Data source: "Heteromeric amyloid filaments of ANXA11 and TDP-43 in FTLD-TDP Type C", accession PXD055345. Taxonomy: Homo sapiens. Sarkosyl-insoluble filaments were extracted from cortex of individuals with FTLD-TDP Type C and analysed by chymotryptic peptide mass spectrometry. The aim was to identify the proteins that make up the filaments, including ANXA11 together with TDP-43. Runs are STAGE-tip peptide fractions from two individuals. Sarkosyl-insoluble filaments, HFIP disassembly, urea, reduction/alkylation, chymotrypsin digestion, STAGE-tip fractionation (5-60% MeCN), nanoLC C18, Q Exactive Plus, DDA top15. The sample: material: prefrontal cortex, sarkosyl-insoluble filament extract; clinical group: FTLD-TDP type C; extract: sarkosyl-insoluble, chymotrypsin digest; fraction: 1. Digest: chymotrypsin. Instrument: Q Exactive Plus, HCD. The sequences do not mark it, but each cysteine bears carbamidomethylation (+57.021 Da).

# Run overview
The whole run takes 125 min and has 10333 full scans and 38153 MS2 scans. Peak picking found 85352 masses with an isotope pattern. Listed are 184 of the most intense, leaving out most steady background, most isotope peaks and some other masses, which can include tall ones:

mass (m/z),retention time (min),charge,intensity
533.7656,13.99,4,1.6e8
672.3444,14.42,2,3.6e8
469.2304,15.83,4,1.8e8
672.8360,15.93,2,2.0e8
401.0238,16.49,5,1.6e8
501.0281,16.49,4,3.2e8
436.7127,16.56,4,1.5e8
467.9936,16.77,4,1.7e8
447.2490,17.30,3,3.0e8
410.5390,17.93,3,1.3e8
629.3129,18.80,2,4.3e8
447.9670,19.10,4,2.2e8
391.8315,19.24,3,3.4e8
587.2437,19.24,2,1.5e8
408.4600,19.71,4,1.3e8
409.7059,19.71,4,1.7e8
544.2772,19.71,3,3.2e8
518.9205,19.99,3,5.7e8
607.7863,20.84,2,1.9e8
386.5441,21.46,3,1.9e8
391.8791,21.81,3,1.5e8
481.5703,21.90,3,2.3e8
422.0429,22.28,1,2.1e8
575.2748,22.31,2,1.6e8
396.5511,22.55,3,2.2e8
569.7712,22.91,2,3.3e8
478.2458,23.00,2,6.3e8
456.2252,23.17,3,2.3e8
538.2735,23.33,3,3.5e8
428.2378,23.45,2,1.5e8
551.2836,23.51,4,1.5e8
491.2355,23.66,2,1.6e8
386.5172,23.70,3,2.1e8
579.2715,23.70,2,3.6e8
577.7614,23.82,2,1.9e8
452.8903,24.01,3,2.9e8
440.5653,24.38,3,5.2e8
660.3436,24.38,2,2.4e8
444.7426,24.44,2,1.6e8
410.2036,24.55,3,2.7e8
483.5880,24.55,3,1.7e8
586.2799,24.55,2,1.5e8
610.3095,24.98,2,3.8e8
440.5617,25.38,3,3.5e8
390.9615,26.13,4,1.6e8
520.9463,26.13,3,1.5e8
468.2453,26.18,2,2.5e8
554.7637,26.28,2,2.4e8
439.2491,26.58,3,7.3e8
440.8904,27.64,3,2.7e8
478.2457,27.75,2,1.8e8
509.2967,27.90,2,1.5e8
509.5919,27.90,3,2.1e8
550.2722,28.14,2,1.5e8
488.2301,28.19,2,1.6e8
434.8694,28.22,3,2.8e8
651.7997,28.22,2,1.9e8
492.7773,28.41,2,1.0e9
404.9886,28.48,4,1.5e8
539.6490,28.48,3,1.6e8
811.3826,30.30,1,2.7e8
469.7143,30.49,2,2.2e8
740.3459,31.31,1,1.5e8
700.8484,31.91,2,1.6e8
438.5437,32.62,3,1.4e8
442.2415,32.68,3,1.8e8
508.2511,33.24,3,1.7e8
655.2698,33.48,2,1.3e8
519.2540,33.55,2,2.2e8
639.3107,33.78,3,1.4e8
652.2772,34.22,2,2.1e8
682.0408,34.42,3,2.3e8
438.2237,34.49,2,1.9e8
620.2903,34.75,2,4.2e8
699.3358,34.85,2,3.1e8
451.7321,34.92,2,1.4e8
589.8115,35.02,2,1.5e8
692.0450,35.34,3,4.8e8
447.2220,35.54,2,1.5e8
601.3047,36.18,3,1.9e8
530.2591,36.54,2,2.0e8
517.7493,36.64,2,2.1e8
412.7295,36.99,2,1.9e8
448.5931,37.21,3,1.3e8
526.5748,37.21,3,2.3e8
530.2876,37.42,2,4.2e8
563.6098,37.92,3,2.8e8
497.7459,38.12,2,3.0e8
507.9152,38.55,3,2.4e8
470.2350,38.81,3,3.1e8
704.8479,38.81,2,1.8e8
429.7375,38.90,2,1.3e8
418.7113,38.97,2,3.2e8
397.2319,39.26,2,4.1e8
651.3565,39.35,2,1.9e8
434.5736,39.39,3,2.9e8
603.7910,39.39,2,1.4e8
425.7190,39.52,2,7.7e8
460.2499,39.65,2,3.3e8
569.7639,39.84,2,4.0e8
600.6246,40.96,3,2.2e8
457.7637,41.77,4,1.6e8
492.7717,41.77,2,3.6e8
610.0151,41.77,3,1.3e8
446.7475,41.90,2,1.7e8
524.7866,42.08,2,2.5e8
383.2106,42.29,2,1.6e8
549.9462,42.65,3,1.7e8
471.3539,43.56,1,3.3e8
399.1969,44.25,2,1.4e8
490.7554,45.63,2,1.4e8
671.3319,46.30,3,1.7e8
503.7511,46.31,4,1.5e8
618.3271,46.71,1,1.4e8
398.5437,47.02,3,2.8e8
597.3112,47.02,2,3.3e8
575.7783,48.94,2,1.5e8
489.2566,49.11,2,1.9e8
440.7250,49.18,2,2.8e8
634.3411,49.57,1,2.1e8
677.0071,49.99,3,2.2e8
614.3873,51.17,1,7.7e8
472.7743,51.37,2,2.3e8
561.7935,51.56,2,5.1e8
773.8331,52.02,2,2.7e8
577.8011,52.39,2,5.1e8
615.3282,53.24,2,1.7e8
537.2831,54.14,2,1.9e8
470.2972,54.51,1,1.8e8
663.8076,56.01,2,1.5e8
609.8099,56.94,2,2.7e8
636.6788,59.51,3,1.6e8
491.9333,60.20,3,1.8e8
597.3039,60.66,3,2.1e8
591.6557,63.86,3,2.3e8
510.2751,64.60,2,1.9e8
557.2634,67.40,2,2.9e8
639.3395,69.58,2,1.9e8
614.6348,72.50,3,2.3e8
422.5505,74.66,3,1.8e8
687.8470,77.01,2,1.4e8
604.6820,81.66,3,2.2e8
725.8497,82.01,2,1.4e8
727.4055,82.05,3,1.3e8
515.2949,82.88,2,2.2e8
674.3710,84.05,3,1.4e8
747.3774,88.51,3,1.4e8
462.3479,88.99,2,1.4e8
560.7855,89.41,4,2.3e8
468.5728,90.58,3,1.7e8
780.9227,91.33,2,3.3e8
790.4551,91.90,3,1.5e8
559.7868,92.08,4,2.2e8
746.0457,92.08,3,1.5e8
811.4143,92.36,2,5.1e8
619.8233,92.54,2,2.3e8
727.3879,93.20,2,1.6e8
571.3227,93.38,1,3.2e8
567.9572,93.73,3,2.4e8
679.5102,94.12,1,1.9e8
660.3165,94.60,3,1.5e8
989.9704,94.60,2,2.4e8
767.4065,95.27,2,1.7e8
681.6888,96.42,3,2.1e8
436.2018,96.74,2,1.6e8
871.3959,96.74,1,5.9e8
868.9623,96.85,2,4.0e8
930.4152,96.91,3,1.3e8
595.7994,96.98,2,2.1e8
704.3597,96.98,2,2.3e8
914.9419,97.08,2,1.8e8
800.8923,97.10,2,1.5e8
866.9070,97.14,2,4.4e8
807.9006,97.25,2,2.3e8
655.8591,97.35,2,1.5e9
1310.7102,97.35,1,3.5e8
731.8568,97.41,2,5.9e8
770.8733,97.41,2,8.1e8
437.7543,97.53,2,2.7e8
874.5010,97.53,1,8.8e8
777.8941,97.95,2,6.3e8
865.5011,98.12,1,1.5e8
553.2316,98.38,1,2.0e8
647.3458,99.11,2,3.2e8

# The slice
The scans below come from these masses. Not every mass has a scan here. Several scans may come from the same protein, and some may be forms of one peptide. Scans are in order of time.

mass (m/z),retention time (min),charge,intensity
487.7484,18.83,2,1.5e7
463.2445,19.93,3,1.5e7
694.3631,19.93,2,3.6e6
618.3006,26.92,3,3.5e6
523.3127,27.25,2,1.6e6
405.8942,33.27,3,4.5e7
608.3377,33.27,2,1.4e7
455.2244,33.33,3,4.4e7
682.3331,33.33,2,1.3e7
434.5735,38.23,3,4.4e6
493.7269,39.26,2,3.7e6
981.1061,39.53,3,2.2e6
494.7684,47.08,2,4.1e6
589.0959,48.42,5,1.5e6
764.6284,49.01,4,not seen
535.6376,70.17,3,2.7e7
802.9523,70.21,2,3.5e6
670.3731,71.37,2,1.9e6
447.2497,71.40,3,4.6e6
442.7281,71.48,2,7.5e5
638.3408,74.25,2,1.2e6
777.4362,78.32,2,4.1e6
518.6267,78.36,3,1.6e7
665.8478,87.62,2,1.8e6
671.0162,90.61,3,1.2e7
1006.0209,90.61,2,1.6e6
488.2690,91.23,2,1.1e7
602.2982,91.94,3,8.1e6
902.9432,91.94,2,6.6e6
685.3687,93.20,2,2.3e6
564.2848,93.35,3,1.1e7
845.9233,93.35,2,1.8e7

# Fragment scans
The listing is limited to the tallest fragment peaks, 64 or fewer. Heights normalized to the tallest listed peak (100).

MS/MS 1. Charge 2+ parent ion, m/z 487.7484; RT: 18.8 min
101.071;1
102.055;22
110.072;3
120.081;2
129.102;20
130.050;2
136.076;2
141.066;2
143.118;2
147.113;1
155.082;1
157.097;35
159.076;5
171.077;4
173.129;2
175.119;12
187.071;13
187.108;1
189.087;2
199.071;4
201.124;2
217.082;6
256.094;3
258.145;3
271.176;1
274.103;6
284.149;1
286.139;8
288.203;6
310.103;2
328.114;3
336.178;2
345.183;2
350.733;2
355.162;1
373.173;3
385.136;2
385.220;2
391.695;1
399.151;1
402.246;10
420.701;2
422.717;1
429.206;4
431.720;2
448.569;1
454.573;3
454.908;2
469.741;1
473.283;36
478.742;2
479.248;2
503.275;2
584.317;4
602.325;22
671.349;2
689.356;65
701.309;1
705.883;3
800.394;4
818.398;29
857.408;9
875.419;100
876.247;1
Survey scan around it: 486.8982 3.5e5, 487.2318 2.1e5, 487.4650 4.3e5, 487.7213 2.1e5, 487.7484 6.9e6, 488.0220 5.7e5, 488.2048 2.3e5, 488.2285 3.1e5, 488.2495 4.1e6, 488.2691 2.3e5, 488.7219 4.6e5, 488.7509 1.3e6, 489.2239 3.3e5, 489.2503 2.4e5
Peak assignments: y1 +R 175.12 | y2 +I 288.20 | y3 +N 402.25 | y4 +A 473.28 | y5 +E 602.33 | y6 +S 689.36 | y6^2+ 345.18 | y7 +E 818.40 | y8 +G 875.42 | b2 +VG 157.10 | b3 +E 286.14 | b4 +S 373.17 | y2-NH3 271.18 | y3-NH3 385.22 | y5-H2O 584.32 | y6-H2O 671.35 | y6-H2O^2+ 336.18 | y8-H2O 857.41 | y8-H2O^2+ 429.21 | b4-H2O 355.16 | a2 129.10 | a3 258.15 | parent-H2O^2+ 478.74 | int(GE-CO) 159.08 | int(GE) 187.07 | int(ES-CO) 189.09 | int(ES-H2O) 199.07 | int(ES) 217.08 | int(GES-H2O) 256.09 | int(GES) 274.10 | immonium E 102.06 | parent-H2O^2+ iso1 479.25
Peptide: VGESEANIR (99%)
Source protein: Vesicle-fusing ATPase (NSF, P46459)

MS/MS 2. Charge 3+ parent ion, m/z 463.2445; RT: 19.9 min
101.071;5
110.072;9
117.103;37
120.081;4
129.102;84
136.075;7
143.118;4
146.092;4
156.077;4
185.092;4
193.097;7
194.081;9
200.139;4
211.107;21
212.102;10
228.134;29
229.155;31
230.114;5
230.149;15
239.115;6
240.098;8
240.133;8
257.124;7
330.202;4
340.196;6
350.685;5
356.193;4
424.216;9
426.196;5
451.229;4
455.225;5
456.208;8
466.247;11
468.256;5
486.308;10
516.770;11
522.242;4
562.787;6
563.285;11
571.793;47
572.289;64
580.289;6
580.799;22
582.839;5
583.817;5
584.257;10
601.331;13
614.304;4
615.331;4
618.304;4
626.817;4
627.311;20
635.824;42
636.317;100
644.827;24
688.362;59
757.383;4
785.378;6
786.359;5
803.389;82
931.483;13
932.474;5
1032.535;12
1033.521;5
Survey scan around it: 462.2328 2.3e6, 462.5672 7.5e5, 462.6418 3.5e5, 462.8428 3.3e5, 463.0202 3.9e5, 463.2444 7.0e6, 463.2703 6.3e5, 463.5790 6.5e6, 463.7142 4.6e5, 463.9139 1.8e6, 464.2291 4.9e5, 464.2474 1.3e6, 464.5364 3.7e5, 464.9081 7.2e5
Peak assignments: y2 +PL 229.16 | y3 +T 330.20 | y4 +R 486.31 | y5 +D 601.33 | y6 +S 688.36 | y7 +N[+0.9840] 803.39 | y8 +K 931.48 | y8^2+ 466.25 | y9 +T 1032.54 | y9^2+ 516.77 | y10^2+ +Q 580.80 | y11^2+ +Q 644.83 | b2 +VQ 228.13 | b3 +Q 356.19 | b6^2+ +TKN[+0.9840] 350.69 | b10^2+ 580.29 | y7-H2O 785.38 | y7-NH3 786.36 | y10-H2O^2+ 571.79 | y10-NH3^2+ 572.29 | y11-H2O^2+ 635.82 | y11-NH3^2+ 636.32 | b2-NH3 211.11 | a2 200.14 | int(QT-H2O) 212.10 | int(QT) 230.11 | int(TK) 230.15 | int(QQ) 257.12 | immonium Q 101.07
Peptide: VQQTKN[+0.9840]SDRTPL (99%)
Source protein: Vesicle-fusing ATPase (NSF, P46459)

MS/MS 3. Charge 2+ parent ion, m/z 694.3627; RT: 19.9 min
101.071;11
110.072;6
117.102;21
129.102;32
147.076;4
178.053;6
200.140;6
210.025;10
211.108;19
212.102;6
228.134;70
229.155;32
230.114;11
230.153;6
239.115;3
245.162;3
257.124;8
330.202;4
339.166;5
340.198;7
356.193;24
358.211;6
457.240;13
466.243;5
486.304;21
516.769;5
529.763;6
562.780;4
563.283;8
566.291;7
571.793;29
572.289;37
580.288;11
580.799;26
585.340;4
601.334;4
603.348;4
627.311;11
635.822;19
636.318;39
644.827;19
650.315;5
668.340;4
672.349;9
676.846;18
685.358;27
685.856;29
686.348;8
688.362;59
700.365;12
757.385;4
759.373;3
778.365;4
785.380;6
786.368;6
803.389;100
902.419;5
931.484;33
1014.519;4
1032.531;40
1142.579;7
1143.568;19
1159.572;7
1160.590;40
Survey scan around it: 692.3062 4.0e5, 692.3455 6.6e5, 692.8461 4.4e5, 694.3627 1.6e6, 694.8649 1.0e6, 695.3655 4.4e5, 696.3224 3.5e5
Same neutral mass as scan 2, at another charge and at about the same time. The peaks in common include that scan's y6, y7, y8, y8^2+, y9, y9^2+, y10^2+ and y11^2+.
Peak assignments: y2 +PL 229.16 | y3 +T 330.20 | y4 +R 486.30 | y5 +D 601.33 | y6 +S 688.36 | y7 +N[+0.9840] 803.39 | y8 +K 931.48 | y8^2+ 466.24 | y9 +T 1032.53 | y9^2+ 516.77 | y10 +Q 1160.59 | y10^2+ 580.80 | y11^2+ +Q 644.83 | b2 +VQ 228.13 | b3 +Q 356.19 | b4 +T 457.24 | b5 +K 585.34 | b6 +N[+0.9840] 700.37 | b8 +SD 902.42 | b9^2+ +R 529.76 | b10 +T 1159.57 | b10^2+ 580.29 | y7-H2O 785.38 | y7-NH3 786.37 | y9-H2O 1014.52 | y10-H2O 1142.58 | y10-NH3 1143.57 | y10-H2O^2+ 571.79 | y10-NH3^2+ 572.29 | y11-H2O^2+ 635.82 | y11-NH3^2+ 636.32 | b2-NH3 211.11 | b3-NH3 339.17 | a2 200.14 | parent-H2O^2+ 685.36 | parent-NH3^2+ 685.86 | int(QT-H2O) 212.10 | int(QT) 230.11 | int(QQ) 257.12 | int(QTK-H2O) 340.20 | int(QTK) 358.21 | immonium Q 101.07
Peptide: VQQTKN[+0.9840]SDRTPL (99%)
Source protein: Vesicle-fusing ATPase (NSF, P46459)

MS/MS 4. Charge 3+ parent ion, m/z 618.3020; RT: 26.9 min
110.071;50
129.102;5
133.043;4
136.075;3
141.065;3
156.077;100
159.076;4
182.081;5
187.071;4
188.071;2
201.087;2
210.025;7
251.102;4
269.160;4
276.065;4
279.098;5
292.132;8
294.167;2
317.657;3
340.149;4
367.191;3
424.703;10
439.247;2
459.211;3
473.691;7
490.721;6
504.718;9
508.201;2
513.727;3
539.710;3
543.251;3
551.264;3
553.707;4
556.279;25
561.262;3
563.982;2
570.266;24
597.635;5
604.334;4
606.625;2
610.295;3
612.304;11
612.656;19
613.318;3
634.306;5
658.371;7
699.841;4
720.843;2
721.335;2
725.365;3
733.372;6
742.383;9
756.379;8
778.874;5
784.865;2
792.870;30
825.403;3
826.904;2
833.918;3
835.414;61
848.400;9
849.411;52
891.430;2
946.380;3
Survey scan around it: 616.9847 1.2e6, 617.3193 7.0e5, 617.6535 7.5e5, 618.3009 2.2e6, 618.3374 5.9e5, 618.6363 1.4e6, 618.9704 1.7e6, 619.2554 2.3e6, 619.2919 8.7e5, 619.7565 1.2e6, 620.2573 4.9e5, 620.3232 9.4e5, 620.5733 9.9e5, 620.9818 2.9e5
Peak assignments: y1 +H 156.08 | y2 +L 269.16 | y15^2+ 833.92 | y15^3+ 556.28 | y16^2+ +D 891.43 | b2 +AD 187.07 | b9^2+ 543.25 | b13^2+ 720.84 | b15^2+ +SG 792.87 | b16^2+ +L 849.41 | y13-NH3^2+ 725.37 | y15-NH3^2+ 825.40 | a2 159.08 | int(AE) 201.09 | immonium H 110.07
Peptide: ADAEEEQRRLGANSGLH (90%)
Source protein: Vesicle-fusing ATPase (NSF, P46459)

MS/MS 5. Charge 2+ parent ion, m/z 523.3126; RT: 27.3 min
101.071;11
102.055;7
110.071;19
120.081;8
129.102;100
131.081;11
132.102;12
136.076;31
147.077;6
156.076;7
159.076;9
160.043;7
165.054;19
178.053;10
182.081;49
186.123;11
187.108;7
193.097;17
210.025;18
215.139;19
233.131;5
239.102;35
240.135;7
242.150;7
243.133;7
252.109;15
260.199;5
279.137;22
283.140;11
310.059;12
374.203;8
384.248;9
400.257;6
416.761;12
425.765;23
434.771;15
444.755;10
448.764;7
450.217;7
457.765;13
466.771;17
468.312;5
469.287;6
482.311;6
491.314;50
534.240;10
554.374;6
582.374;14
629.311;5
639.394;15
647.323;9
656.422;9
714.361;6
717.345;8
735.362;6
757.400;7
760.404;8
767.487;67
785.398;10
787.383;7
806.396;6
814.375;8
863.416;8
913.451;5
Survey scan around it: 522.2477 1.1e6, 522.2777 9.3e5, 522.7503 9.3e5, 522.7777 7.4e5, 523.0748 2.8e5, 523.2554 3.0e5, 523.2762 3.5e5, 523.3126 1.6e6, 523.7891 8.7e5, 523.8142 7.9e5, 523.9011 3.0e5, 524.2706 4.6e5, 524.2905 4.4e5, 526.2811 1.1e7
Peak assignments: y1 +L 132.10 | y2 +M[+15.9949] 279.14 | y8^2+ 466.77 | b4 469.29 | b5 +I 582.37 | b6 +G 639.39 | b7 +K 767.49 | b7^2+ 384.25 | b8^2+ +M[+15.9949] 457.77 | y2-CH4SO 215.14 | y8-CH4SO^2+ 434.77 | b8-H2O^2+ 448.76 | a5 554.37 | parent-CH4SO^2+ 491.31 | immonium Q 101.07
Peptide: LARQIGKM[+15.9949]L (99%)
Source protein: Vesicle-fusing ATPase (NSF, P46459)
Probably mixed in: SAKLEEEKL, charge 2, m/z 523.79; its peaks: b2 159.08 | y2 260.20 | b4 400.26 | y5 647.32 | y6 760.40 | b7 787.38

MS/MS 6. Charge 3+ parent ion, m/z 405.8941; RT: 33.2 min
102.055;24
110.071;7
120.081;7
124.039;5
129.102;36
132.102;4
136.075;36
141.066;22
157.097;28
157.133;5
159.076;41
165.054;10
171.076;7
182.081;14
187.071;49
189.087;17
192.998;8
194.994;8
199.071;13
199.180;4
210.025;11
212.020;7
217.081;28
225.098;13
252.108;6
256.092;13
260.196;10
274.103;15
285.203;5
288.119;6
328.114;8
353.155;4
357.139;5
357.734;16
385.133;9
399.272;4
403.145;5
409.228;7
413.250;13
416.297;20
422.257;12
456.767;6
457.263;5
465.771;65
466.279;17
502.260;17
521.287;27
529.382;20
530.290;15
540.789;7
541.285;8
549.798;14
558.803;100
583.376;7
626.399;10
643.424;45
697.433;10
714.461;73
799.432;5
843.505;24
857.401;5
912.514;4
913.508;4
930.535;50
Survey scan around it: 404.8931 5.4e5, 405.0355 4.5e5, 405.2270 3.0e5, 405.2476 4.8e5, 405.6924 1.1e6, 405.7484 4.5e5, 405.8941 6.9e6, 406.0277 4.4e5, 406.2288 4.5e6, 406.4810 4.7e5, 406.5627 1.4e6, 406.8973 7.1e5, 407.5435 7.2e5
Compared with scan 1, the neutral mass is about 241.18 Da heavier. The peaks in common include scan 1's b2. Shifted by that mass: that scan's y1 to 416.30 (y3 here), y2 to 529.38 (y4 here), y3 to 643.42 (y5 here), y4 to 714.46 (y6 here), y5 to 843.51 (y7 here).
Peak assignments: y1 +L 132.10 | y2 +K 260.20 | y3 +R 416.30 | y4 +I 529.38 | y5 +N 643.42 | y6 +A 714.46 | y6^2+ 357.73 | y7 +E 843.51 | y7^2+ 422.26 | y8 +S 930.54 | y8^2+ 465.77 | y9^2+ +E 530.29 | y10^2+ +G 558.80 | b2 +VG 157.10 | y3-NH3 399.27 | y5-NH3 626.40 | y6-NH3 697.43 | y7-H2O^2+ 413.25 | y8-NH3 913.51 | y8-H2O^2+ 456.77 | y9-H2O^2+ 521.29 | y10-H2O^2+ 549.80 | a2 129.10 | int(GE-CO) 159.08 | int(GE) 187.07 | int(ES-CO) 189.09 | int(ES-H2O) 199.07 | int(ES) 217.08 | int(GES-H2O) 256.09 | int(GES) 274.10 | int(RK) 285.20 | int(SEA) 288.12 | int(GESE) 403.15 | immonium E 102.06
Peptide: VGESEANIRKL (99%)
Source protein: Vesicle-fusing ATPase (NSF, P46459)

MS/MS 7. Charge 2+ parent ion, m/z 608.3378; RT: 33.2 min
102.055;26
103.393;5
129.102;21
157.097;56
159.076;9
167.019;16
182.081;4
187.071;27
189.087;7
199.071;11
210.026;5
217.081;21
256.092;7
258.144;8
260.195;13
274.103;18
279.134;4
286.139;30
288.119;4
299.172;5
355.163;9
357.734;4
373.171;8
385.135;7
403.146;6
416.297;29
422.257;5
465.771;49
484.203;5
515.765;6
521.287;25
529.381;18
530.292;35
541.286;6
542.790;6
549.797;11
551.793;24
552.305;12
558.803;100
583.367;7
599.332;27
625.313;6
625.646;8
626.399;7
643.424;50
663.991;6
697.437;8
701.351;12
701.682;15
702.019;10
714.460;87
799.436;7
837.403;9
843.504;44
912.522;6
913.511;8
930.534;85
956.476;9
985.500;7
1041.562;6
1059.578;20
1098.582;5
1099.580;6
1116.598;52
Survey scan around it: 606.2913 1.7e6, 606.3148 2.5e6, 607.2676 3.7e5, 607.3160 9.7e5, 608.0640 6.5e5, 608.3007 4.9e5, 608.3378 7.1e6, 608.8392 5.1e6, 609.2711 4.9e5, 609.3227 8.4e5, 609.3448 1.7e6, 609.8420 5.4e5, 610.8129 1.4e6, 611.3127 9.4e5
The same neutral mass as scan 6, in a different charge state and at about the same time. Shared peaks include that scan's y6, y6^2+, y7, y7^2+, y8, y8^2+, y9^2+ and y10^2+.
Peak assignments: y2 +KL 260.20 | y3 +R 416.30 | y4 +I 529.38 | y5 +N 643.42 | y6 +A 714.46 | y6^2+ 357.73 | y7 +E 843.50 | y7^2+ 422.26 | y8 +S 930.53 | y8^2+ 465.77 | y9 +E 1059.58 | y9^2+ 530.29 | y10 +G 1116.60 | y10^2+ 558.80 | b2 +VG 157.10 | b3 +E 286.14 | b4 +S 373.17 | b9 956.48 | b10^2+ +K 542.79 | y5-NH3 626.40 | y6-NH3 697.44 | y8-H2O 912.52 | y8-NH3 913.51 | y9-H2O 1041.56 | y9-H2O^2+ 521.29 | y10-H2O 1098.58 | y10-NH3 1099.58 | y10-H2O^2+ 549.80 | b4-H2O 355.16 | b5-H2O 484.20 | a2 129.10 | a3 258.14 | parent-H2O^2+ 599.33 | int(GE-CO) 159.08 | int(GE) 187.07 | int(ES-CO) 189.09 | int(ES-H2O) 199.07 | int(ES) 217.08 | int(GES-H2O) 256.09 | int(GES) 274.10 | int(SEA) 288.12 | int(ANI) 299.17 | int(GESE) 403.15 | immonium E 102.06
Peptide: VGESEANIRKL (99%)
Source protein: Vesicle-fusing ATPase (NSF, P46459)

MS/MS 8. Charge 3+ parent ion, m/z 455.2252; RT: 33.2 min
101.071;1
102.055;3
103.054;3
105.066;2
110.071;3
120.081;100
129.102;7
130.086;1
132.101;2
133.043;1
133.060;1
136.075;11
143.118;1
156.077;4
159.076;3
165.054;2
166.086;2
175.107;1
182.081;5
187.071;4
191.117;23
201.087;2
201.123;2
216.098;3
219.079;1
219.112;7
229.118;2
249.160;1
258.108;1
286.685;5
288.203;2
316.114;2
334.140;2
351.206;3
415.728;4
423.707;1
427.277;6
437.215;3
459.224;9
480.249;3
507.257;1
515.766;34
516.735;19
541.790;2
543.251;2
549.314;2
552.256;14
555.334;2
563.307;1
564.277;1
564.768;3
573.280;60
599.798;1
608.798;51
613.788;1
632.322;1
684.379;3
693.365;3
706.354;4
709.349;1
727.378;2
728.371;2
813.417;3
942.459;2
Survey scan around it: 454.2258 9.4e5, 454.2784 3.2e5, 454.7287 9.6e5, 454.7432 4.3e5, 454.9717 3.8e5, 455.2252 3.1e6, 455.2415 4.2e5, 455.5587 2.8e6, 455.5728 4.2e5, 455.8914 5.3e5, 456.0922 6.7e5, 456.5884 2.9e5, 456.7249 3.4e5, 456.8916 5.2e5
Peak assignments: y1 +L 132.10 | y2 +R 288.20 | y4^2+ +QR 286.69 | y5^2+ +E 351.21 | y6^2+ +E 415.73 | y7^2+ +E 480.25 | y8^2+ +A 515.77 | y9^2+ +D 573.28 | y10^2+ +A 608.80 | b2 +FA 219.11 | b3 +D 334.14 | y3-NH3 427.28 | y4-NH3 555.33 | y5-NH3 684.38 | y6-NH3 813.42 | y7-NH3 942.46 | y8-NH3^2+ 507.26 | y9-H2O^2+ 564.28 | y9-NH3^2+ 564.77 | y10-H2O^2+ 599.80 | a2 191.12 | int(AD-CO) 159.08 | int(AD) 187.07 | int(AE) 201.09 | int(EQ) 258.11 | int(DAE) 316.11 | int(EEQR) 543.25 | immonium Q 101.07 | immonium E 102.06 | immonium F 120.08
Peptide: FADAEEEQRRL (99%)
Source protein: Vesicle-fusing ATPase (NSF, P46459)

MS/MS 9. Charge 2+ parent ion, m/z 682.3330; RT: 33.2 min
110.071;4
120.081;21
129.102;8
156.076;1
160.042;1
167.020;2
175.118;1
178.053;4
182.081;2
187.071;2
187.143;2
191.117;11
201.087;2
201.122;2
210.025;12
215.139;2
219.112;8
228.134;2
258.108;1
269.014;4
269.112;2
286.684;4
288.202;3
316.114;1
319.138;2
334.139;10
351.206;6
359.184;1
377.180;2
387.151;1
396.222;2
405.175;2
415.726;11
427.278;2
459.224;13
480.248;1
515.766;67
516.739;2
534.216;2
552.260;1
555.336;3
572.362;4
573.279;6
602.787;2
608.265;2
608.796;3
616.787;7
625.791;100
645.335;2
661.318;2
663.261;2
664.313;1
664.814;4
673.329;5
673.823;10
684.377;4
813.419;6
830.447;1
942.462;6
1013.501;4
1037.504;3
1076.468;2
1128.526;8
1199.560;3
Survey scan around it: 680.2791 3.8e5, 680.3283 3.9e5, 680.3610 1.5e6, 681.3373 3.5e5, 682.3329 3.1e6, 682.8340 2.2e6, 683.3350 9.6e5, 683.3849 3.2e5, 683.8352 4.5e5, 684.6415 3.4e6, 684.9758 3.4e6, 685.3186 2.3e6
Same neutral mass as scan 8, at another charge and at about the same time. Shared peaks include scan 8's b3, y2, y5^2+, y6^2+, y7^2+, y8^2+, y9^2+ and y10^2+.
Peak assignments: y2 +RL 288.20 | y4 +QR 572.36 | y5^2+ +E 351.21 | y6 +E 830.45 | y6^2+ 415.73 | y7^2+ +E 480.25 | y8^2+ +A 515.77 | y9^2+ +D 573.28 | y10^2+ +A 608.80 | b2 +FA 219.11 | b3 +D 334.14 | b4 +A 405.18 | b5 +E 534.22 | b6 +E 663.26 | b9 +EQR 1076.47 | b10^2+ +R 616.79 | y3-NH3 427.28 | y4-NH3 555.34 | y5-NH3 684.38 | y6-NH3 813.42 | y7-NH3 942.46 | y8-NH3 1013.50 | y9-NH3 1128.53 | y10-NH3 1199.56 | a2 191.12 | a4 377.18 | parent-H2O^2+ 673.33 | parent-NH3^2+ 673.82 | int(AD) 187.07 | int(AE) 201.09 | int(EQ) 258.11 | int(DAE) 316.11 | int(EEQ) 387.15 | immonium F 120.08
Peptide: FADAEEEQRRL (99%)
Source protein: Vesicle-fusing ATPase (NSF, P46459)

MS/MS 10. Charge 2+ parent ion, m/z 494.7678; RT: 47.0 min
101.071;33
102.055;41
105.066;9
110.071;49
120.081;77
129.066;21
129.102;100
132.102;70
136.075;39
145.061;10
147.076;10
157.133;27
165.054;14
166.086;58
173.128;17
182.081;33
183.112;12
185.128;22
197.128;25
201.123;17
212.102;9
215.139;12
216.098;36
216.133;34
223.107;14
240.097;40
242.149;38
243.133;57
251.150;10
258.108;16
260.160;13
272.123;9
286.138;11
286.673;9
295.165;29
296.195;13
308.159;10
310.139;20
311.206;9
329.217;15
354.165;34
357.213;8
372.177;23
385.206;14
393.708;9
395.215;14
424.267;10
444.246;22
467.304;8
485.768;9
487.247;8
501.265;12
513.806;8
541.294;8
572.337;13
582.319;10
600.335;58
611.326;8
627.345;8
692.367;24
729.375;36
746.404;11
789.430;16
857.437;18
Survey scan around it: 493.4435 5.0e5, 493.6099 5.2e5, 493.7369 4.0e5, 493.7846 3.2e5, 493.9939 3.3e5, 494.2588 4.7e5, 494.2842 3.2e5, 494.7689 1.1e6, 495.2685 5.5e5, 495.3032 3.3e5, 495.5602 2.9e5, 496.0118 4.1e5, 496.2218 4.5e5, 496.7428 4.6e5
Peak assignments: y1 +L 132.10 | y2 +Q 260.16 | b2 +SK 216.13 | b3 +I 329.22 | b4 +D 444.25 | b5 +G 501.27 | b6 +V 600.34 | b7 +E 729.38 | b8 +Q 857.44 | y2-H2O 242.15 | y2-NH3 243.13 | y3-NH3 372.18 | b3-H2O 311.21 | b6-H2O 582.32 | a6 572.34 | parent-H2O^2+ 485.77 | int(DGV) 272.12 | int(IDG) 286.14 | int(KID) 357.21 | int(IDGV) 385.21 | immonium Q 101.07 | immonium E 102.06
Peptide: SKIDGVEQL (99%)
Source protein: Vesicle-fusing ATPase (NSF, P46459)

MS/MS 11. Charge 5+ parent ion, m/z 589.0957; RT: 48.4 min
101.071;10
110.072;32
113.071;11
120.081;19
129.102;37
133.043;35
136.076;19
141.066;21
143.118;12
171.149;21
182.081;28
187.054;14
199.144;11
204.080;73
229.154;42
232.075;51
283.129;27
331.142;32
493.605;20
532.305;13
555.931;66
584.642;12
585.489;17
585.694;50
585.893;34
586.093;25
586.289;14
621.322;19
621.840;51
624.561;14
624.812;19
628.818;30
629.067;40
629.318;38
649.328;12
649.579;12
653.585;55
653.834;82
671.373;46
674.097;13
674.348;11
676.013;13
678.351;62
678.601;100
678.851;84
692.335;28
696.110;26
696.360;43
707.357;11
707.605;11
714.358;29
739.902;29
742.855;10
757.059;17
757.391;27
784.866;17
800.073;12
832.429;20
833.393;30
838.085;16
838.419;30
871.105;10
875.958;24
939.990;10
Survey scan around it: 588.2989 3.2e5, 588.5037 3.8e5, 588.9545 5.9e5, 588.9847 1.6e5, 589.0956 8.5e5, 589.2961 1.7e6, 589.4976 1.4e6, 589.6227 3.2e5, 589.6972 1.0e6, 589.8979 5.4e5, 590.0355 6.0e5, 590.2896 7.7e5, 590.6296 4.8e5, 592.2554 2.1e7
Peak assignments: y1 +Y 182.08 | y10^2+ 621.84 | y11^2+ +V 671.37 | y12^2+ +H 739.90 | y12^3+ 493.61 | y15^2+ +SGQ 875.96 | y16^2+ +Q 939.99 | y17^3+ +F 676.01 | y18^3+ +D 714.36 | y19^3+ +K 757.06 | y20^3+ +E 800.07 | y21^3+ +N 838.09 | y22^3+ +V 871.11 | b2 +CA 232.08 | b3 +V 331.14 | a1 133.04 | a2 204.08 | parent-H2O^5+ 585.49 | parent-NH3^5+ 585.69 | immonium Q 101.07 | immonium H 110.07 | immonium F 120.08 | immonium Y 136.08 | parent-NH3^5+ iso1 585.89 | parent-NH3^5+ iso2 586.09 | parent-NH3^5+ iso3 586.29 | y19^3+ iso1 757.39 | y21^3+ iso1 838.42
Peptide: CAVVNEKDFQSGQHVIVRTSPNHRY (99%)
Source protein: Vesicle-fusing ATPase (NSF, P46459)

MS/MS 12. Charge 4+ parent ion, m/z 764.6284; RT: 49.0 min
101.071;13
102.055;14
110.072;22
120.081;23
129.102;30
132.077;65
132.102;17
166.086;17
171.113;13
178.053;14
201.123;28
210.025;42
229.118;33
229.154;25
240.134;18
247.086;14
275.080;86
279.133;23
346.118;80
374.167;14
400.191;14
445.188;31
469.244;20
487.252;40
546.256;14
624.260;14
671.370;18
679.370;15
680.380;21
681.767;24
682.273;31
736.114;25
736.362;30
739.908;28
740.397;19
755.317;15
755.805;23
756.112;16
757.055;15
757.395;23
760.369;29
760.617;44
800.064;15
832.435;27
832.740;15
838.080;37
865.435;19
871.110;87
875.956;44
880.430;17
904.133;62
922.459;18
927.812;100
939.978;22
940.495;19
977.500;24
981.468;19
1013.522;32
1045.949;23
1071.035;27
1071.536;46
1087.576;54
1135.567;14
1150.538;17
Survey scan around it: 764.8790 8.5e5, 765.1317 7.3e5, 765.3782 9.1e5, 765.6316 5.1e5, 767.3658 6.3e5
Against scan 11, the neutral mass is about 114.04 Da heavier. Shared peaks include that scan's y11^2+, y12^2+, y15^2+, y16^2+, y19^3+, y20^3+, y21^3+ and y22^3+. Shifted by that mass: scan 11's b2 to 346.12 (b3 here), b3 to 445.19 (b4 here).
Peak assignments: y11^2+ 671.37 | y12^2+ +H 739.91 | y14^2+ +GQ 832.44 | y15^2+ +S 875.96 | y16^2+ +Q 939.98 | y17^2+ +F 1013.52 | y18^2+ +D 1071.04 | y19^3+ +K 757.06 | y20^3+ +E 800.06 | y21^3+ +N 838.08 | y22^3+ +V 871.11 | y23^3+ +V 904.13 | y24^3+ +A 927.81 | y25^4+ +C 736.11 | b2 +NC 275.08 | b3 +A 346.12 | b4 +V 445.19 | a2 247.09 | parent-NH3^4+ 760.37 | int(AV) 171.11 | immonium Q 101.07 | immonium E 102.06 | immonium H 110.07 | immonium F 120.08 | y25^4+ iso1 736.36 | y19^3+ iso1 757.40 | parent-NH3^4+ iso1 760.62 | y18^2+ iso1 1071.54
Peptide: NCAVVNEKDFQSGQHVIVRTSPNHRY (99%)
Source protein: Vesicle-fusing ATPase (NSF, P46459)

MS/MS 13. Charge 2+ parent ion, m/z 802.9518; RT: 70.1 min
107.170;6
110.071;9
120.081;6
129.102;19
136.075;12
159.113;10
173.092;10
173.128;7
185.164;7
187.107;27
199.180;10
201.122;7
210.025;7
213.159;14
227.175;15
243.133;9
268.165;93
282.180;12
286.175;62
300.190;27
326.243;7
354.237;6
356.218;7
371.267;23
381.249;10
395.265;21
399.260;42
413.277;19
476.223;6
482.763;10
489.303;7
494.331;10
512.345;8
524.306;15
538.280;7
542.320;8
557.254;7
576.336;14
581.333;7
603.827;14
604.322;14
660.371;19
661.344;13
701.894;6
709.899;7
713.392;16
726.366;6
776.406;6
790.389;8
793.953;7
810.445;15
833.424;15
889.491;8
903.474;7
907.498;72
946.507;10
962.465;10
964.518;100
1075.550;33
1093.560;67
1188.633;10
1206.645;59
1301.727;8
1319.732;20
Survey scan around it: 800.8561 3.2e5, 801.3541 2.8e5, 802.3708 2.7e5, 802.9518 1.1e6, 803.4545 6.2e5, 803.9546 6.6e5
Peak assignments: y5 489.30 | y6 +S 576.34 | y7 +H 713.39 | y8 +P 810.45 | y9 +P 907.50 | y10 +G 964.52 | y10^2+ 482.76 | y11 +E 1093.56 | y12 +L 1206.65 | y12^2+ 603.83 | y13 +L 1319.73 | y13^2+ 660.37 | y14^2+ +V 709.90 | b2 +VS 187.11 | b3 +V 286.18 | b4 +L 399.26 | b5 +L 512.35 | b13 1301.73 | b14^2+ +T 701.89 | y9-H2O 889.49 | y10-H2O 946.51 | y11-H2O 1075.55 | y11-H2O^2+ 538.28 | y12-H2O 1188.63 | b3-H2O 268.17 | b4-H2O 381.25 | b5-H2O 494.33 | a2 159.11 | a4 371.27 | parent-H2O^2+ 793.95 | int(TA) 173.09 | int(VL-CO) 185.16 | int(LL-CO) 199.18 | int(VL) 213.16 | int(LL) 227.18 | int(LE) 243.13 | int(SVL-H2O) 282.18 | int(SVL) 300.19 | int(VLL) 326.24 | int(LLE) 356.22 | int(SVLL) 413.28 | int(PPHSG) 476.22 | int(PPHSGK) 604.32 | immonium H 110.07
Peptide: VSVLLEGPPHSGKTAL (99%)
Source protein: Vesicle-fusing ATPase (NSF, P46459)

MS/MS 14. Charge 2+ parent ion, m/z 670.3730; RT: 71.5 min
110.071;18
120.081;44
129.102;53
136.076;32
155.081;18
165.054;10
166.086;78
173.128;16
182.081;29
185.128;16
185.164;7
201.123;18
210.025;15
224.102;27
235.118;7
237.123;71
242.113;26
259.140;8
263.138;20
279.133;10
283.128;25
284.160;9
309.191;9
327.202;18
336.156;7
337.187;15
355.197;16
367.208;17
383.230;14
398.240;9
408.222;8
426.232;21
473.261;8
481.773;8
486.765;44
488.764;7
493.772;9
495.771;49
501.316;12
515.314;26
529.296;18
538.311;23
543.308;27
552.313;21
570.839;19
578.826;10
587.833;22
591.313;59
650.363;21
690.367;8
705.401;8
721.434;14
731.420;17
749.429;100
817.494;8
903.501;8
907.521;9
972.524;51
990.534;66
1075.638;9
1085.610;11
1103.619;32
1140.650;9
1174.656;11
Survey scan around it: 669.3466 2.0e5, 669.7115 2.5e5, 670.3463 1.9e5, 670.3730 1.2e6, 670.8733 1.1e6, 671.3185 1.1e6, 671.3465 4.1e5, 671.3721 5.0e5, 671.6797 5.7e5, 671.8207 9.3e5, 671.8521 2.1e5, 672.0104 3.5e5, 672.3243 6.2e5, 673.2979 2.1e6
Peak assignments: y1 +F 166.09 | y2 +A 237.12 | y6 591.31 | b3 +KTH 367.21 | b6 +PSV 650.36 | b7 +V 749.43 | b9 +PG 903.50 | b10 +S 990.53 | b10^2+ 495.77 | b11 +I 1103.62 | b11^2+ 552.31 | b12 +A 1174.66 | b12^2+ 587.83 | b7-H2O 731.42 | b10-H2O 972.52 | b10-H2O^2+ 486.77 | b11-H2O 1085.61 | b11-H2O^2+ 543.31 | b12-H2O^2+ 578.83 | a7 721.43 | int(PG) 155.08 | int(SI-CO) 173.13 | int(IA) 185.13 | int(SI) 201.12 | int(PGS-H2O) 224.10 | int(HP) 235.12 | int(PGS) 242.11 | int(PSV) 284.16 | int(PGSI) 355.20 | int(PSVV) 383.23 | int(PGSIA) 426.23 | immonium H 110.07 | immonium F 120.08
Peptide: KTHPSVVPGSIAF (99%)
Source protein: Vesicle-fusing ATPase (NSF, P46459)

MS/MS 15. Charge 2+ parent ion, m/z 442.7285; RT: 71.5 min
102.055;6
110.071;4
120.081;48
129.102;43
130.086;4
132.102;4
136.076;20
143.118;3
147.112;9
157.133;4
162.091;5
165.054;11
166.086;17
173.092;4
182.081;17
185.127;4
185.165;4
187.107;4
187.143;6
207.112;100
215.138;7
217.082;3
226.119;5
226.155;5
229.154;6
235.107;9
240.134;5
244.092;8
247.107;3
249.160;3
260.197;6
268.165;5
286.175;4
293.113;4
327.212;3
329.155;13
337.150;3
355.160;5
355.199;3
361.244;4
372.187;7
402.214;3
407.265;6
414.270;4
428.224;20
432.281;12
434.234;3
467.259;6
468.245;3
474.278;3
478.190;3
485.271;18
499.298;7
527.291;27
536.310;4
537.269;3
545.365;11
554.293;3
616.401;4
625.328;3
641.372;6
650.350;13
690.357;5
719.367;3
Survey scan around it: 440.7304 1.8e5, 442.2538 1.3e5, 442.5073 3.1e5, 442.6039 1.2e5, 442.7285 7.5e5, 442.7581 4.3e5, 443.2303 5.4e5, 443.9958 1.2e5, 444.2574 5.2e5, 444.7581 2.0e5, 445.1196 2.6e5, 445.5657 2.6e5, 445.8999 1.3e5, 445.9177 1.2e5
Peak assignments: y1 +F 166.09 | y3 +KL 407.27 | y4 +E 536.31 | y5 +N 650.35 | b2 +SF 235.11 | b4 +NE 478.19 | b6 +KL 719.37 | a2 207.11 | int(NEK) 372.19 | int(NEKL) 485.27 | immonium E 102.06 | immonium F 120.08
Peptide: SFNEKLF (90%)
Source protein: Vesicle-fusing ATPase (NSF, P46459)

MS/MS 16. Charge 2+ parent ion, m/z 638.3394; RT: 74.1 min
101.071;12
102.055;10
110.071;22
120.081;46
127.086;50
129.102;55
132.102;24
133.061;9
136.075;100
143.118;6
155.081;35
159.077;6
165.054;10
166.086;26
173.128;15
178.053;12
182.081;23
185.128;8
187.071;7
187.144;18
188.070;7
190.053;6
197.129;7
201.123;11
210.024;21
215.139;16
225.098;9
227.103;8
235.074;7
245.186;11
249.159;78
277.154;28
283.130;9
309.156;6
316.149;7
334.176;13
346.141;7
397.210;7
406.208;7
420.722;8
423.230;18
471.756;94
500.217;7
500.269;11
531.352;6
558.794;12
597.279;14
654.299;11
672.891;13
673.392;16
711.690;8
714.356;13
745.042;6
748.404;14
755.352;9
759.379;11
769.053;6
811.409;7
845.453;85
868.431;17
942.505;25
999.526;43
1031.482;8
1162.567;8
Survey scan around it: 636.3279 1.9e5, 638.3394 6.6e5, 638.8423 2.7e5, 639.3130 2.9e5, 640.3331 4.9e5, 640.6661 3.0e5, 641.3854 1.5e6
Peak assignments: y1 +L 132.10 | y2 +L 245.19 | y5 +GKT 531.35 | y7 +GC 748.40 | y8 +P 845.45 | y8^2+ 423.23 | y9 +P 942.51 | y9^2+ 471.76 | y10 +G 999.53 | y10^2+ 500.27 | b2 +LY 277.15 | b3 +G 334.18 | a2 249.16 | int(GP-CO) 127.09 | int(GP) 155.08 | int(TL-CO) 187.14 | int(TL-H2O) 197.13 | int(TL) 215.14 | int(GPPG) 309.16 | int(PPGCGK) 597.28 | immonium Y 136.08
Peptide: LYGPPGCGKTLL (98%)
Source protein: Vesicle-fusing ATPase (NSF, P46459) (or a close relative)

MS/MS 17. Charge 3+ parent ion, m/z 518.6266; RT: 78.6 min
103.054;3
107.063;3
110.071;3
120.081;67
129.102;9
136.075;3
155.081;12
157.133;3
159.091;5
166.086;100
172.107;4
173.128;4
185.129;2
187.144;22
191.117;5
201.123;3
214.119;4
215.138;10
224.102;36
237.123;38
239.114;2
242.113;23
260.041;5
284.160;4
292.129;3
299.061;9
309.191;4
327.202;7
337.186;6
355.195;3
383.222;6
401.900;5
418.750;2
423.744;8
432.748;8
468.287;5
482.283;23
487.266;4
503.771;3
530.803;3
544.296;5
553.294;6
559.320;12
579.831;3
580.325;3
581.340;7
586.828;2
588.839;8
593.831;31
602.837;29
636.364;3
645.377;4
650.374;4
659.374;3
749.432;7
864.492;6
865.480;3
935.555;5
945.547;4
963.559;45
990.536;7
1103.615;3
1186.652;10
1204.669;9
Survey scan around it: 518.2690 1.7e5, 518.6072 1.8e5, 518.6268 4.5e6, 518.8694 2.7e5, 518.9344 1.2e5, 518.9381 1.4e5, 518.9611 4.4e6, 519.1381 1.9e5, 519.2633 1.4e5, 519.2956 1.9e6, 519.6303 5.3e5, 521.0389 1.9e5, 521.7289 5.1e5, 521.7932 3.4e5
Compared with scan 14, the neutral mass is about 214.13 Da heavier. The peaks in common include that scan's y1 and y2. Shifted by that mass, divided by the ion's charge: that scan's b3 to 581.34 (b5 here), b6 to 864.49 (b8 here), b7 to 963.56 (b9 here), b10 to 1204.67 (b12 here), b10^2+ to 602.84 (b12^2+ here).
Peak assignments: y1 +F 166.09 | y2 +A 237.12 | b2 +TL 215.14 | b5 +KTH 581.34 | b8 +PSV 864.49 | b8^2+ 432.75 | b9 +V 963.56 | b9^2+ 482.28 | b11^2+ +PG 559.32 | b12 +S 1204.67 | b12^2+ 602.84 | b13^2+ +I 659.37 | b8-H2O^2+ 423.74 | b9-H2O 945.55 | b12-H2O 1186.65 | b12-H2O^2+ 593.83 | b13-H2O^2+ 650.37 | a2 187.14 | int(PG) 155.08 | int(IA-CO) 157.13 | int(SI-CO) 173.13 | int(IA) 185.13 | int(SI) 201.12 | int(PGS-H2O) 224.10 | int(TH) 239.11 | int(PGS) 242.11 | int(PSV) 284.16 | int(PGSI) 355.20 | immonium H 110.07 | immonium F 120.08
Peptide: TLKTHPSVVPGSIAF (99%)
Source protein: Vesicle-fusing ATPase (NSF, P46459)

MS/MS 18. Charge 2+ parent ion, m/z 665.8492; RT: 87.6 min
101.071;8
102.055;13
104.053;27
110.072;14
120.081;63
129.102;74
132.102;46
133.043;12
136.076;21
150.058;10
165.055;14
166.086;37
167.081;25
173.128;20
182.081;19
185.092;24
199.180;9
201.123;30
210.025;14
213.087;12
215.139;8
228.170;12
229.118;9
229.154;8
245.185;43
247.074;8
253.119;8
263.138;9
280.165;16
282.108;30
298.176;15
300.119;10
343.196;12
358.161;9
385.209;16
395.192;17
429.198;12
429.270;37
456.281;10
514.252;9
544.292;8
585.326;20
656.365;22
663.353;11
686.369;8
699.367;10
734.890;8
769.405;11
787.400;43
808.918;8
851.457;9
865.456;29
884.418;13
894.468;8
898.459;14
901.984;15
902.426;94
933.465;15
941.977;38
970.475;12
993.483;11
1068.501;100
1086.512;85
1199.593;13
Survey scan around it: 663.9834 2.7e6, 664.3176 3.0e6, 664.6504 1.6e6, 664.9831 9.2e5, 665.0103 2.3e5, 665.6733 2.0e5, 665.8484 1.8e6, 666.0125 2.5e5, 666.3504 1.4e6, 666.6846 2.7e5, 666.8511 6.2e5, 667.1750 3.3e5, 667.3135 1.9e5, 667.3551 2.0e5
Peak assignments: y1 +L 132.10 | y2 +I 245.19 | y4 +PS 429.27 | y5 +D 544.29 | b2 +VK 228.17 | b3 +D 343.20 | b4 +I 456.28 | b5 +E 585.33 | b6 +A 656.37 | b7 +M 787.40 | b8 +D 902.43 | b10 +PS 1086.51 | b11 +I 1199.59 | b8-H2O 884.42 | b10-H2O 1068.50 | int(PS-H2O) 167.08 | int(SI-CO) 173.13 | int(PS) 185.09 | int(SI) 201.12 | int(DP) 213.09 | int(DI) 229.12 | int(MD) 247.07 | int(PSI-H2O) 280.17 | int(DPS-H2O) 282.11 | int(PSI) 298.18 | int(DPS) 300.12 | int(DIE) 358.16 | int(DIEA) 429.20 | immonium E 102.06 | immonium M 104.05
Peptide: VKDIEAMDPSIL (99%)
Source protein: Vesicle-fusing ATPase (NSF, P46459)

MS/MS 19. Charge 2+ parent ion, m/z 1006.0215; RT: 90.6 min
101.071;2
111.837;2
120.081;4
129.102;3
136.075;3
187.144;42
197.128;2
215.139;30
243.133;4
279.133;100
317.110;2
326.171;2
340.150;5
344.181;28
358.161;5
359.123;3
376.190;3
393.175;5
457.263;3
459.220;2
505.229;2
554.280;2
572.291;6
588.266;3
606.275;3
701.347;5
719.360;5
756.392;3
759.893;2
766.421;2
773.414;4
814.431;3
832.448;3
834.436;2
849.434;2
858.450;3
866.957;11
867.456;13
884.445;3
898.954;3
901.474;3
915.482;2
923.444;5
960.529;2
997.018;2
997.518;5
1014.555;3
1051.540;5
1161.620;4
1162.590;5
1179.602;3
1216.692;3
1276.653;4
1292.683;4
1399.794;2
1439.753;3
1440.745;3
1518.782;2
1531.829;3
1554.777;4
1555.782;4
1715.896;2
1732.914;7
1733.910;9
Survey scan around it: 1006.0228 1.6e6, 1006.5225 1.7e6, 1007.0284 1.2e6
Peak assignments: y2 +PY 279.13 | y3 +N 393.18 | y8 923.44 | y9 +K 1051.54 | y10 +Q 1179.60 | y11 +L 1292.68 | y12 +F 1439.75 | y13 +D 1554.78 | y14^2+ +I 834.44 | y15^2+ +E 898.95 | b2 +TI 215.14 | b3 +E 344.18 | b4 +I 457.26 | b5 +D 572.29 | b6 +F 719.36 | b7 +L 832.45 | b10 +QKK 1216.69 | b13 +SID 1531.83 | b13^2+ 766.42 | b15 +SN 1732.91 | b15^2+ 866.96 | b16^2+ +P 915.48 | b2-H2O 197.13 | b3-H2O 326.17 | b5-H2O 554.28 | b6-H2O 701.35 | b7-H2O 814.43 | b15-NH3 1715.90 | b15-NH3^2+ 858.45 | a2 187.14 | parent-H2O^2+ 997.02 | int(IE) 243.13 | int(DSN) 317.11 | int(EID-H2O) 340.15 | int(EID) 358.16 | int(EIDF) 505.23 | immonium Q 101.07 | immonium F 120.08 | immonium Y 136.08 | b15^2+ iso1 867.46 | y12 iso1 1440.75 | y13 iso1 1555.78 | b15 iso1 1733.91
Peptide: TIEIDFLQKKSIDSNPY (99%)
Source protein: Vesicle-fusing ATPase (NSF, P46459)

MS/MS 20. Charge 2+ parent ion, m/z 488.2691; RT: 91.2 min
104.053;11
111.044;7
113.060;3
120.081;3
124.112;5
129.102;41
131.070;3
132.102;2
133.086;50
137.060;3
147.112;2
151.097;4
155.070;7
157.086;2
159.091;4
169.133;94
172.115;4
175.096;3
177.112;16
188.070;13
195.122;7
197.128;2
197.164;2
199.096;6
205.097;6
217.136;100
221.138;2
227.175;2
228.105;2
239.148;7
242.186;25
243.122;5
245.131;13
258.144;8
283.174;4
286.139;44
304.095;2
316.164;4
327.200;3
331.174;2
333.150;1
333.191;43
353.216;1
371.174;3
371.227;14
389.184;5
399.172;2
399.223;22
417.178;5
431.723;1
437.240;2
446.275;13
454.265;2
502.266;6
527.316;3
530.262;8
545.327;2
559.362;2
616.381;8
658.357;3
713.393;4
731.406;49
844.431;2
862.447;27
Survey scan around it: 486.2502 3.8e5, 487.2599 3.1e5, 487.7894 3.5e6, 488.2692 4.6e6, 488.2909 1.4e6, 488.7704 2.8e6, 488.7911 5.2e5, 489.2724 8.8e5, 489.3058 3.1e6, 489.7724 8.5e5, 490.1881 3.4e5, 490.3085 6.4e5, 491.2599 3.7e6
Peak assignments: y1 +W 205.10 | y2 +K 333.19 | y3 +I 446.28 | y4 +I 559.36 | y5 +G 616.38 | y6 +N[+0.9840] 731.41 | y7 +M 862.45 | y7^2+ 431.72 | b2 +IM 245.13 | b4 +N[+0.9840]G 417.18 | b5 +I 530.26 | y2-NH3 316.16 | b4-H2O 399.17 | a2 217.14 | a4 389.18 | a5 502.27 | int(N[+0.9840]GI) 286.14 | int(MN[+0.9840]G) 304.10 | int(N[+0.9840]GII) 399.22 | immonium M 104.05 | immonium W 159.09
Peptide: IMN[+0.9840]GIIKW (99%)
Source protein: Vesicle-fusing ATPase (NSF, P46459)

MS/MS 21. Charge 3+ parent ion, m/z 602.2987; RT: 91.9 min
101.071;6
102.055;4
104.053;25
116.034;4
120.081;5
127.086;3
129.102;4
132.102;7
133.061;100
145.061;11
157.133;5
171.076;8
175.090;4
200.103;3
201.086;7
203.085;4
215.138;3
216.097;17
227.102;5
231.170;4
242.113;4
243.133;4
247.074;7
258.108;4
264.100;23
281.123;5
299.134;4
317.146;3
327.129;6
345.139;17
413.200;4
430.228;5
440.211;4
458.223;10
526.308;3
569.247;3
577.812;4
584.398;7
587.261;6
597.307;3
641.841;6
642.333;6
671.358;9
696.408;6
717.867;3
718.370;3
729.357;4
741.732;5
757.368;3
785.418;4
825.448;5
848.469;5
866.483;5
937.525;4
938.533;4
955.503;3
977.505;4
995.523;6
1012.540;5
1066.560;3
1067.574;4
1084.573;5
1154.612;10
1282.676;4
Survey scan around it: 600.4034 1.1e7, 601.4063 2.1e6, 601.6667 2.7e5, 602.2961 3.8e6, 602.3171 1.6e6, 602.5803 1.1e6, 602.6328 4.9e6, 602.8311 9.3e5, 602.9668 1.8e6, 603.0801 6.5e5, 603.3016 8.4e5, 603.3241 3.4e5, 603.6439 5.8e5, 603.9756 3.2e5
Peak assignments: y1 +N 133.06 | y2 +M 264.10 | b2 +SG 145.06 | b3 +A 216.10 | b4 +E 345.14 | b5 +L 458.22 | b6 +E 587.26 | b8 +GL 757.37 | b10 +VR 1012.54 | b12 +AA 1154.61 | b12^2+ 577.81 | b13 +Q 1282.68 | b13^2+ 641.84 | y1-NH3 116.03 | y2-NH3 247.07 | b4-H2O 327.13 | b5-H2O 440.21 | b10-NH3 995.52 | b11-NH3 1066.56 | a4 317.15 | a5 430.23 | int(AM-CO) 175.09 | int(AQ) 200.10 | int(AE) 201.09 | int(AM) 203.09 | int(EL-CO) 215.14 | int(EL) 243.13 | int(GAE) 258.11 | immonium Q 101.07 | immonium E 102.06 | immonium M 104.05
Peptide: SGAELEGLVRAAQSTAMN (99%)
Source protein: Vesicle-fusing ATPase (NSF, P46459)

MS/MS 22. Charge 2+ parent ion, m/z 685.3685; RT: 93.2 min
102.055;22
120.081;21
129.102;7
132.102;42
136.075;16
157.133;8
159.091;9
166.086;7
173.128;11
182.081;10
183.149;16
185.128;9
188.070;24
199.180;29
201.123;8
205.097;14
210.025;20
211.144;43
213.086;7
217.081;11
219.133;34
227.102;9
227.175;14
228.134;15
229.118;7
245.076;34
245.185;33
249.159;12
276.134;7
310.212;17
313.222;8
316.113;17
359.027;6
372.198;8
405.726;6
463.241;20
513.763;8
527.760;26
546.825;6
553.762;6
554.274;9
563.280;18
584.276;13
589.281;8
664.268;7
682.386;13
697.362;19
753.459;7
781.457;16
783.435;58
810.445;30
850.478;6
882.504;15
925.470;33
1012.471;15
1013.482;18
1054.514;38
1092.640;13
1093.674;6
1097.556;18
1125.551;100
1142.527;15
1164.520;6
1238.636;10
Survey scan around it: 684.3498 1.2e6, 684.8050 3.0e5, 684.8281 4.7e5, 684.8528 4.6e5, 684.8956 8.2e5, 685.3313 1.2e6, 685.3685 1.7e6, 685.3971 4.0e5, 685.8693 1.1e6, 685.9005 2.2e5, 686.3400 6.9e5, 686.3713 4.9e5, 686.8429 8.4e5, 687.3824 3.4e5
Peak assignments: y1 +L 132.10 | y2 +L 245.19 | b3 +TNR 372.20 | b5 +PD 584.28 | b6 +L 697.36 | b7 +I 810.45 | b7^2+ 405.73 | b8 +D 925.47 | b8^2+ 463.24 | b9 +E 1054.51 | b9^2+ 527.76 | b10 +A 1125.55 | b10^2+ 563.28 | b11 +L 1238.64 | y2-H2O 227.18 | b10-H2O^2+ 554.27 | a10 1097.56 | int(DEA) 316.11 | immonium E 102.06
Peptide: TNRPDLIDEALL (99%)
Source protein: Vesicle-fusing ATPase (NSF, P46459)

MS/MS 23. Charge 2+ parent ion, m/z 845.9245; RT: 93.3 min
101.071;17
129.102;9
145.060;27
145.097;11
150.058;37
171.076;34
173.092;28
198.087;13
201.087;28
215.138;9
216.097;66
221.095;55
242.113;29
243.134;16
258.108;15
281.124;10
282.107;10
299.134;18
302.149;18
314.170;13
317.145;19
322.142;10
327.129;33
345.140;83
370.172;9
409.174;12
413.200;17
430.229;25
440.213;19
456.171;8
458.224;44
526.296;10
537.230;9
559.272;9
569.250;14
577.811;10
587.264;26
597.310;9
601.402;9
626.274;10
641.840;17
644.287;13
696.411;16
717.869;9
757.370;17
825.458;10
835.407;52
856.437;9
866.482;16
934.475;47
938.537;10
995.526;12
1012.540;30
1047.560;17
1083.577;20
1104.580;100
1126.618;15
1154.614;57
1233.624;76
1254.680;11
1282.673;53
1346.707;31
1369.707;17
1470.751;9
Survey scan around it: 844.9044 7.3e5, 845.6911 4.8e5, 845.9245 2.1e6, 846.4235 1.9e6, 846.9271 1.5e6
Compared with scan 21, the neutral mass is about 114.04 Da lighter. Shared peaks include scan 21's b5, b6, b8, b10, b12, b12^2+, b13 and b13^2+. Shifted by that mass: scan 21's y2 to 150.06 (y1 here).
Peak assignments: y1 +M 150.06 | y2 +A 221.10 | y3 +T 322.14 | y4 +S 409.17 | y5 +Q 537.23 | y8 +RAA 835.41 | y9 +V 934.48 | y10 +L 1047.56 | y11 +G 1104.58 | y12 +E 1233.62 | y13 +L 1346.71 | b2 +SG 145.06 | b3 +A 216.10 | b4 +E 345.14 | b5 +L 458.22 | b6 +E 587.26 | b7 +G 644.29 | b8 +L 757.37 | b9 +V 856.44 | b10 +R 1012.54 | b11 +A 1083.58 | b12 +A 1154.61 | b12^2+ 577.81 | b13 +Q 1282.67 | b13^2+ 641.84 | b14 +S 1369.71 | b15 +T 1470.75 | b3-H2O 198.09 | b4-H2O 327.13 | b5-H2O 440.21 | b6-H2O 569.25 | b7-H2O 626.27 | a4 317.15 | a5 430.23 | a6 559.27 | a12 1126.62 | a13 1254.68 | int(TA-CO) 145.10 | int(TA) 173.09 | int(AE) 201.09 | int(EL-CO) 215.14 | int(EL) 243.13 | int(GAE) 258.11 | int(AEL) 314.17 | immonium Q 101.07
Peptide: SGAELEGLVRAAQSTAM (99%)
Source protein: Vesicle-fusing ATPase (NSF, P46459)

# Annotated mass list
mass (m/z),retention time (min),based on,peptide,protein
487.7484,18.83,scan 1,VGESEANIR,NSF
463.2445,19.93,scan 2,VQQTKN[+0.9840]SDRTPL,NSF
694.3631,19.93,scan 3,VQQTKN[+0.9840]SDRTPL,NSF
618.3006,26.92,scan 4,ADAEEEQRRLGANSGLH,NSF
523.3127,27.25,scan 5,LARQIGKM[+15.9949]L,NSF
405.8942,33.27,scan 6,VGESEANIRKL,NSF
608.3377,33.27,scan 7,VGESEANIRKL,NSF
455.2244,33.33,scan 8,FADAEEEQRRL,NSF
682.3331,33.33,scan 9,FADAEEEQRRL,NSF
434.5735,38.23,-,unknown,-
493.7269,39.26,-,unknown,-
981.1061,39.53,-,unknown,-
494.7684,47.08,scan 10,SKIDGVEQL,NSF
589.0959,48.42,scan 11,CAVVNEKDFQSGQHVIVRTSPNHRY,NSF
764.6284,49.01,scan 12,NCAVVNEKDFQSGQHVIVRTSPNHRY,NSF
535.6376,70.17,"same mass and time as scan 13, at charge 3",VSVLLEGPPHSGKTAL,NSF
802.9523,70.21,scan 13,VSVLLEGPPHSGKTAL,NSF
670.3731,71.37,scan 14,KTHPSVVPGSIAF,NSF
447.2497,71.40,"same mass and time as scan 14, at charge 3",KTHPSVVPGSIAF,NSF
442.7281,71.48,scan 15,SFNEKLF,NSF
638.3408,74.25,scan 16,LYGPPGCGKTLL,NSF (or a close relative)
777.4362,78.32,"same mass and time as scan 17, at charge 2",TLKTHPSVVPGSIAF,NSF
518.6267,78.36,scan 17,TLKTHPSVVPGSIAF,NSF
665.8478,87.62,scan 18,VKDIEAMDPSIL,NSF
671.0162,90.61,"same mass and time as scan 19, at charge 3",TIEIDFLQKKSIDSNPY,NSF
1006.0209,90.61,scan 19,TIEIDFLQKKSIDSNPY,NSF
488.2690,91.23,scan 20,IMN[+0.9840]GIIKW,NSF
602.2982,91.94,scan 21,SGAELEGLVRAAQSTAMN,NSF
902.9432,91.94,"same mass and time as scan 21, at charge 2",SGAELEGLVRAAQSTAMN,NSF
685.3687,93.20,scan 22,TNRPDLIDEALL,NSF
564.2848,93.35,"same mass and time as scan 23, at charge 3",SGAELEGLVRAAQSTAM,NSF
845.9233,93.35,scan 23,SGAELEGLVRAAQSTAM,NSF

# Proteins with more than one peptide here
- Scans 1, 2, 3, 4, 5, 6, 7, 8, 9, 10, 11, 12, 13, 14, 15, 16, 17, 18, 19, 20, 21, 22 and 23: 20 peptides of Vesicle-fusing ATPase (NSF, P46459). These scans cover residues 20-45, 48-62, 96-112, 139-145, 149-160, 258-277, 295-323, 356-364, 373-384, 437-454, 503-510 and 525-552 of its 744 residues. 1 of the peptides could also come from a close relative.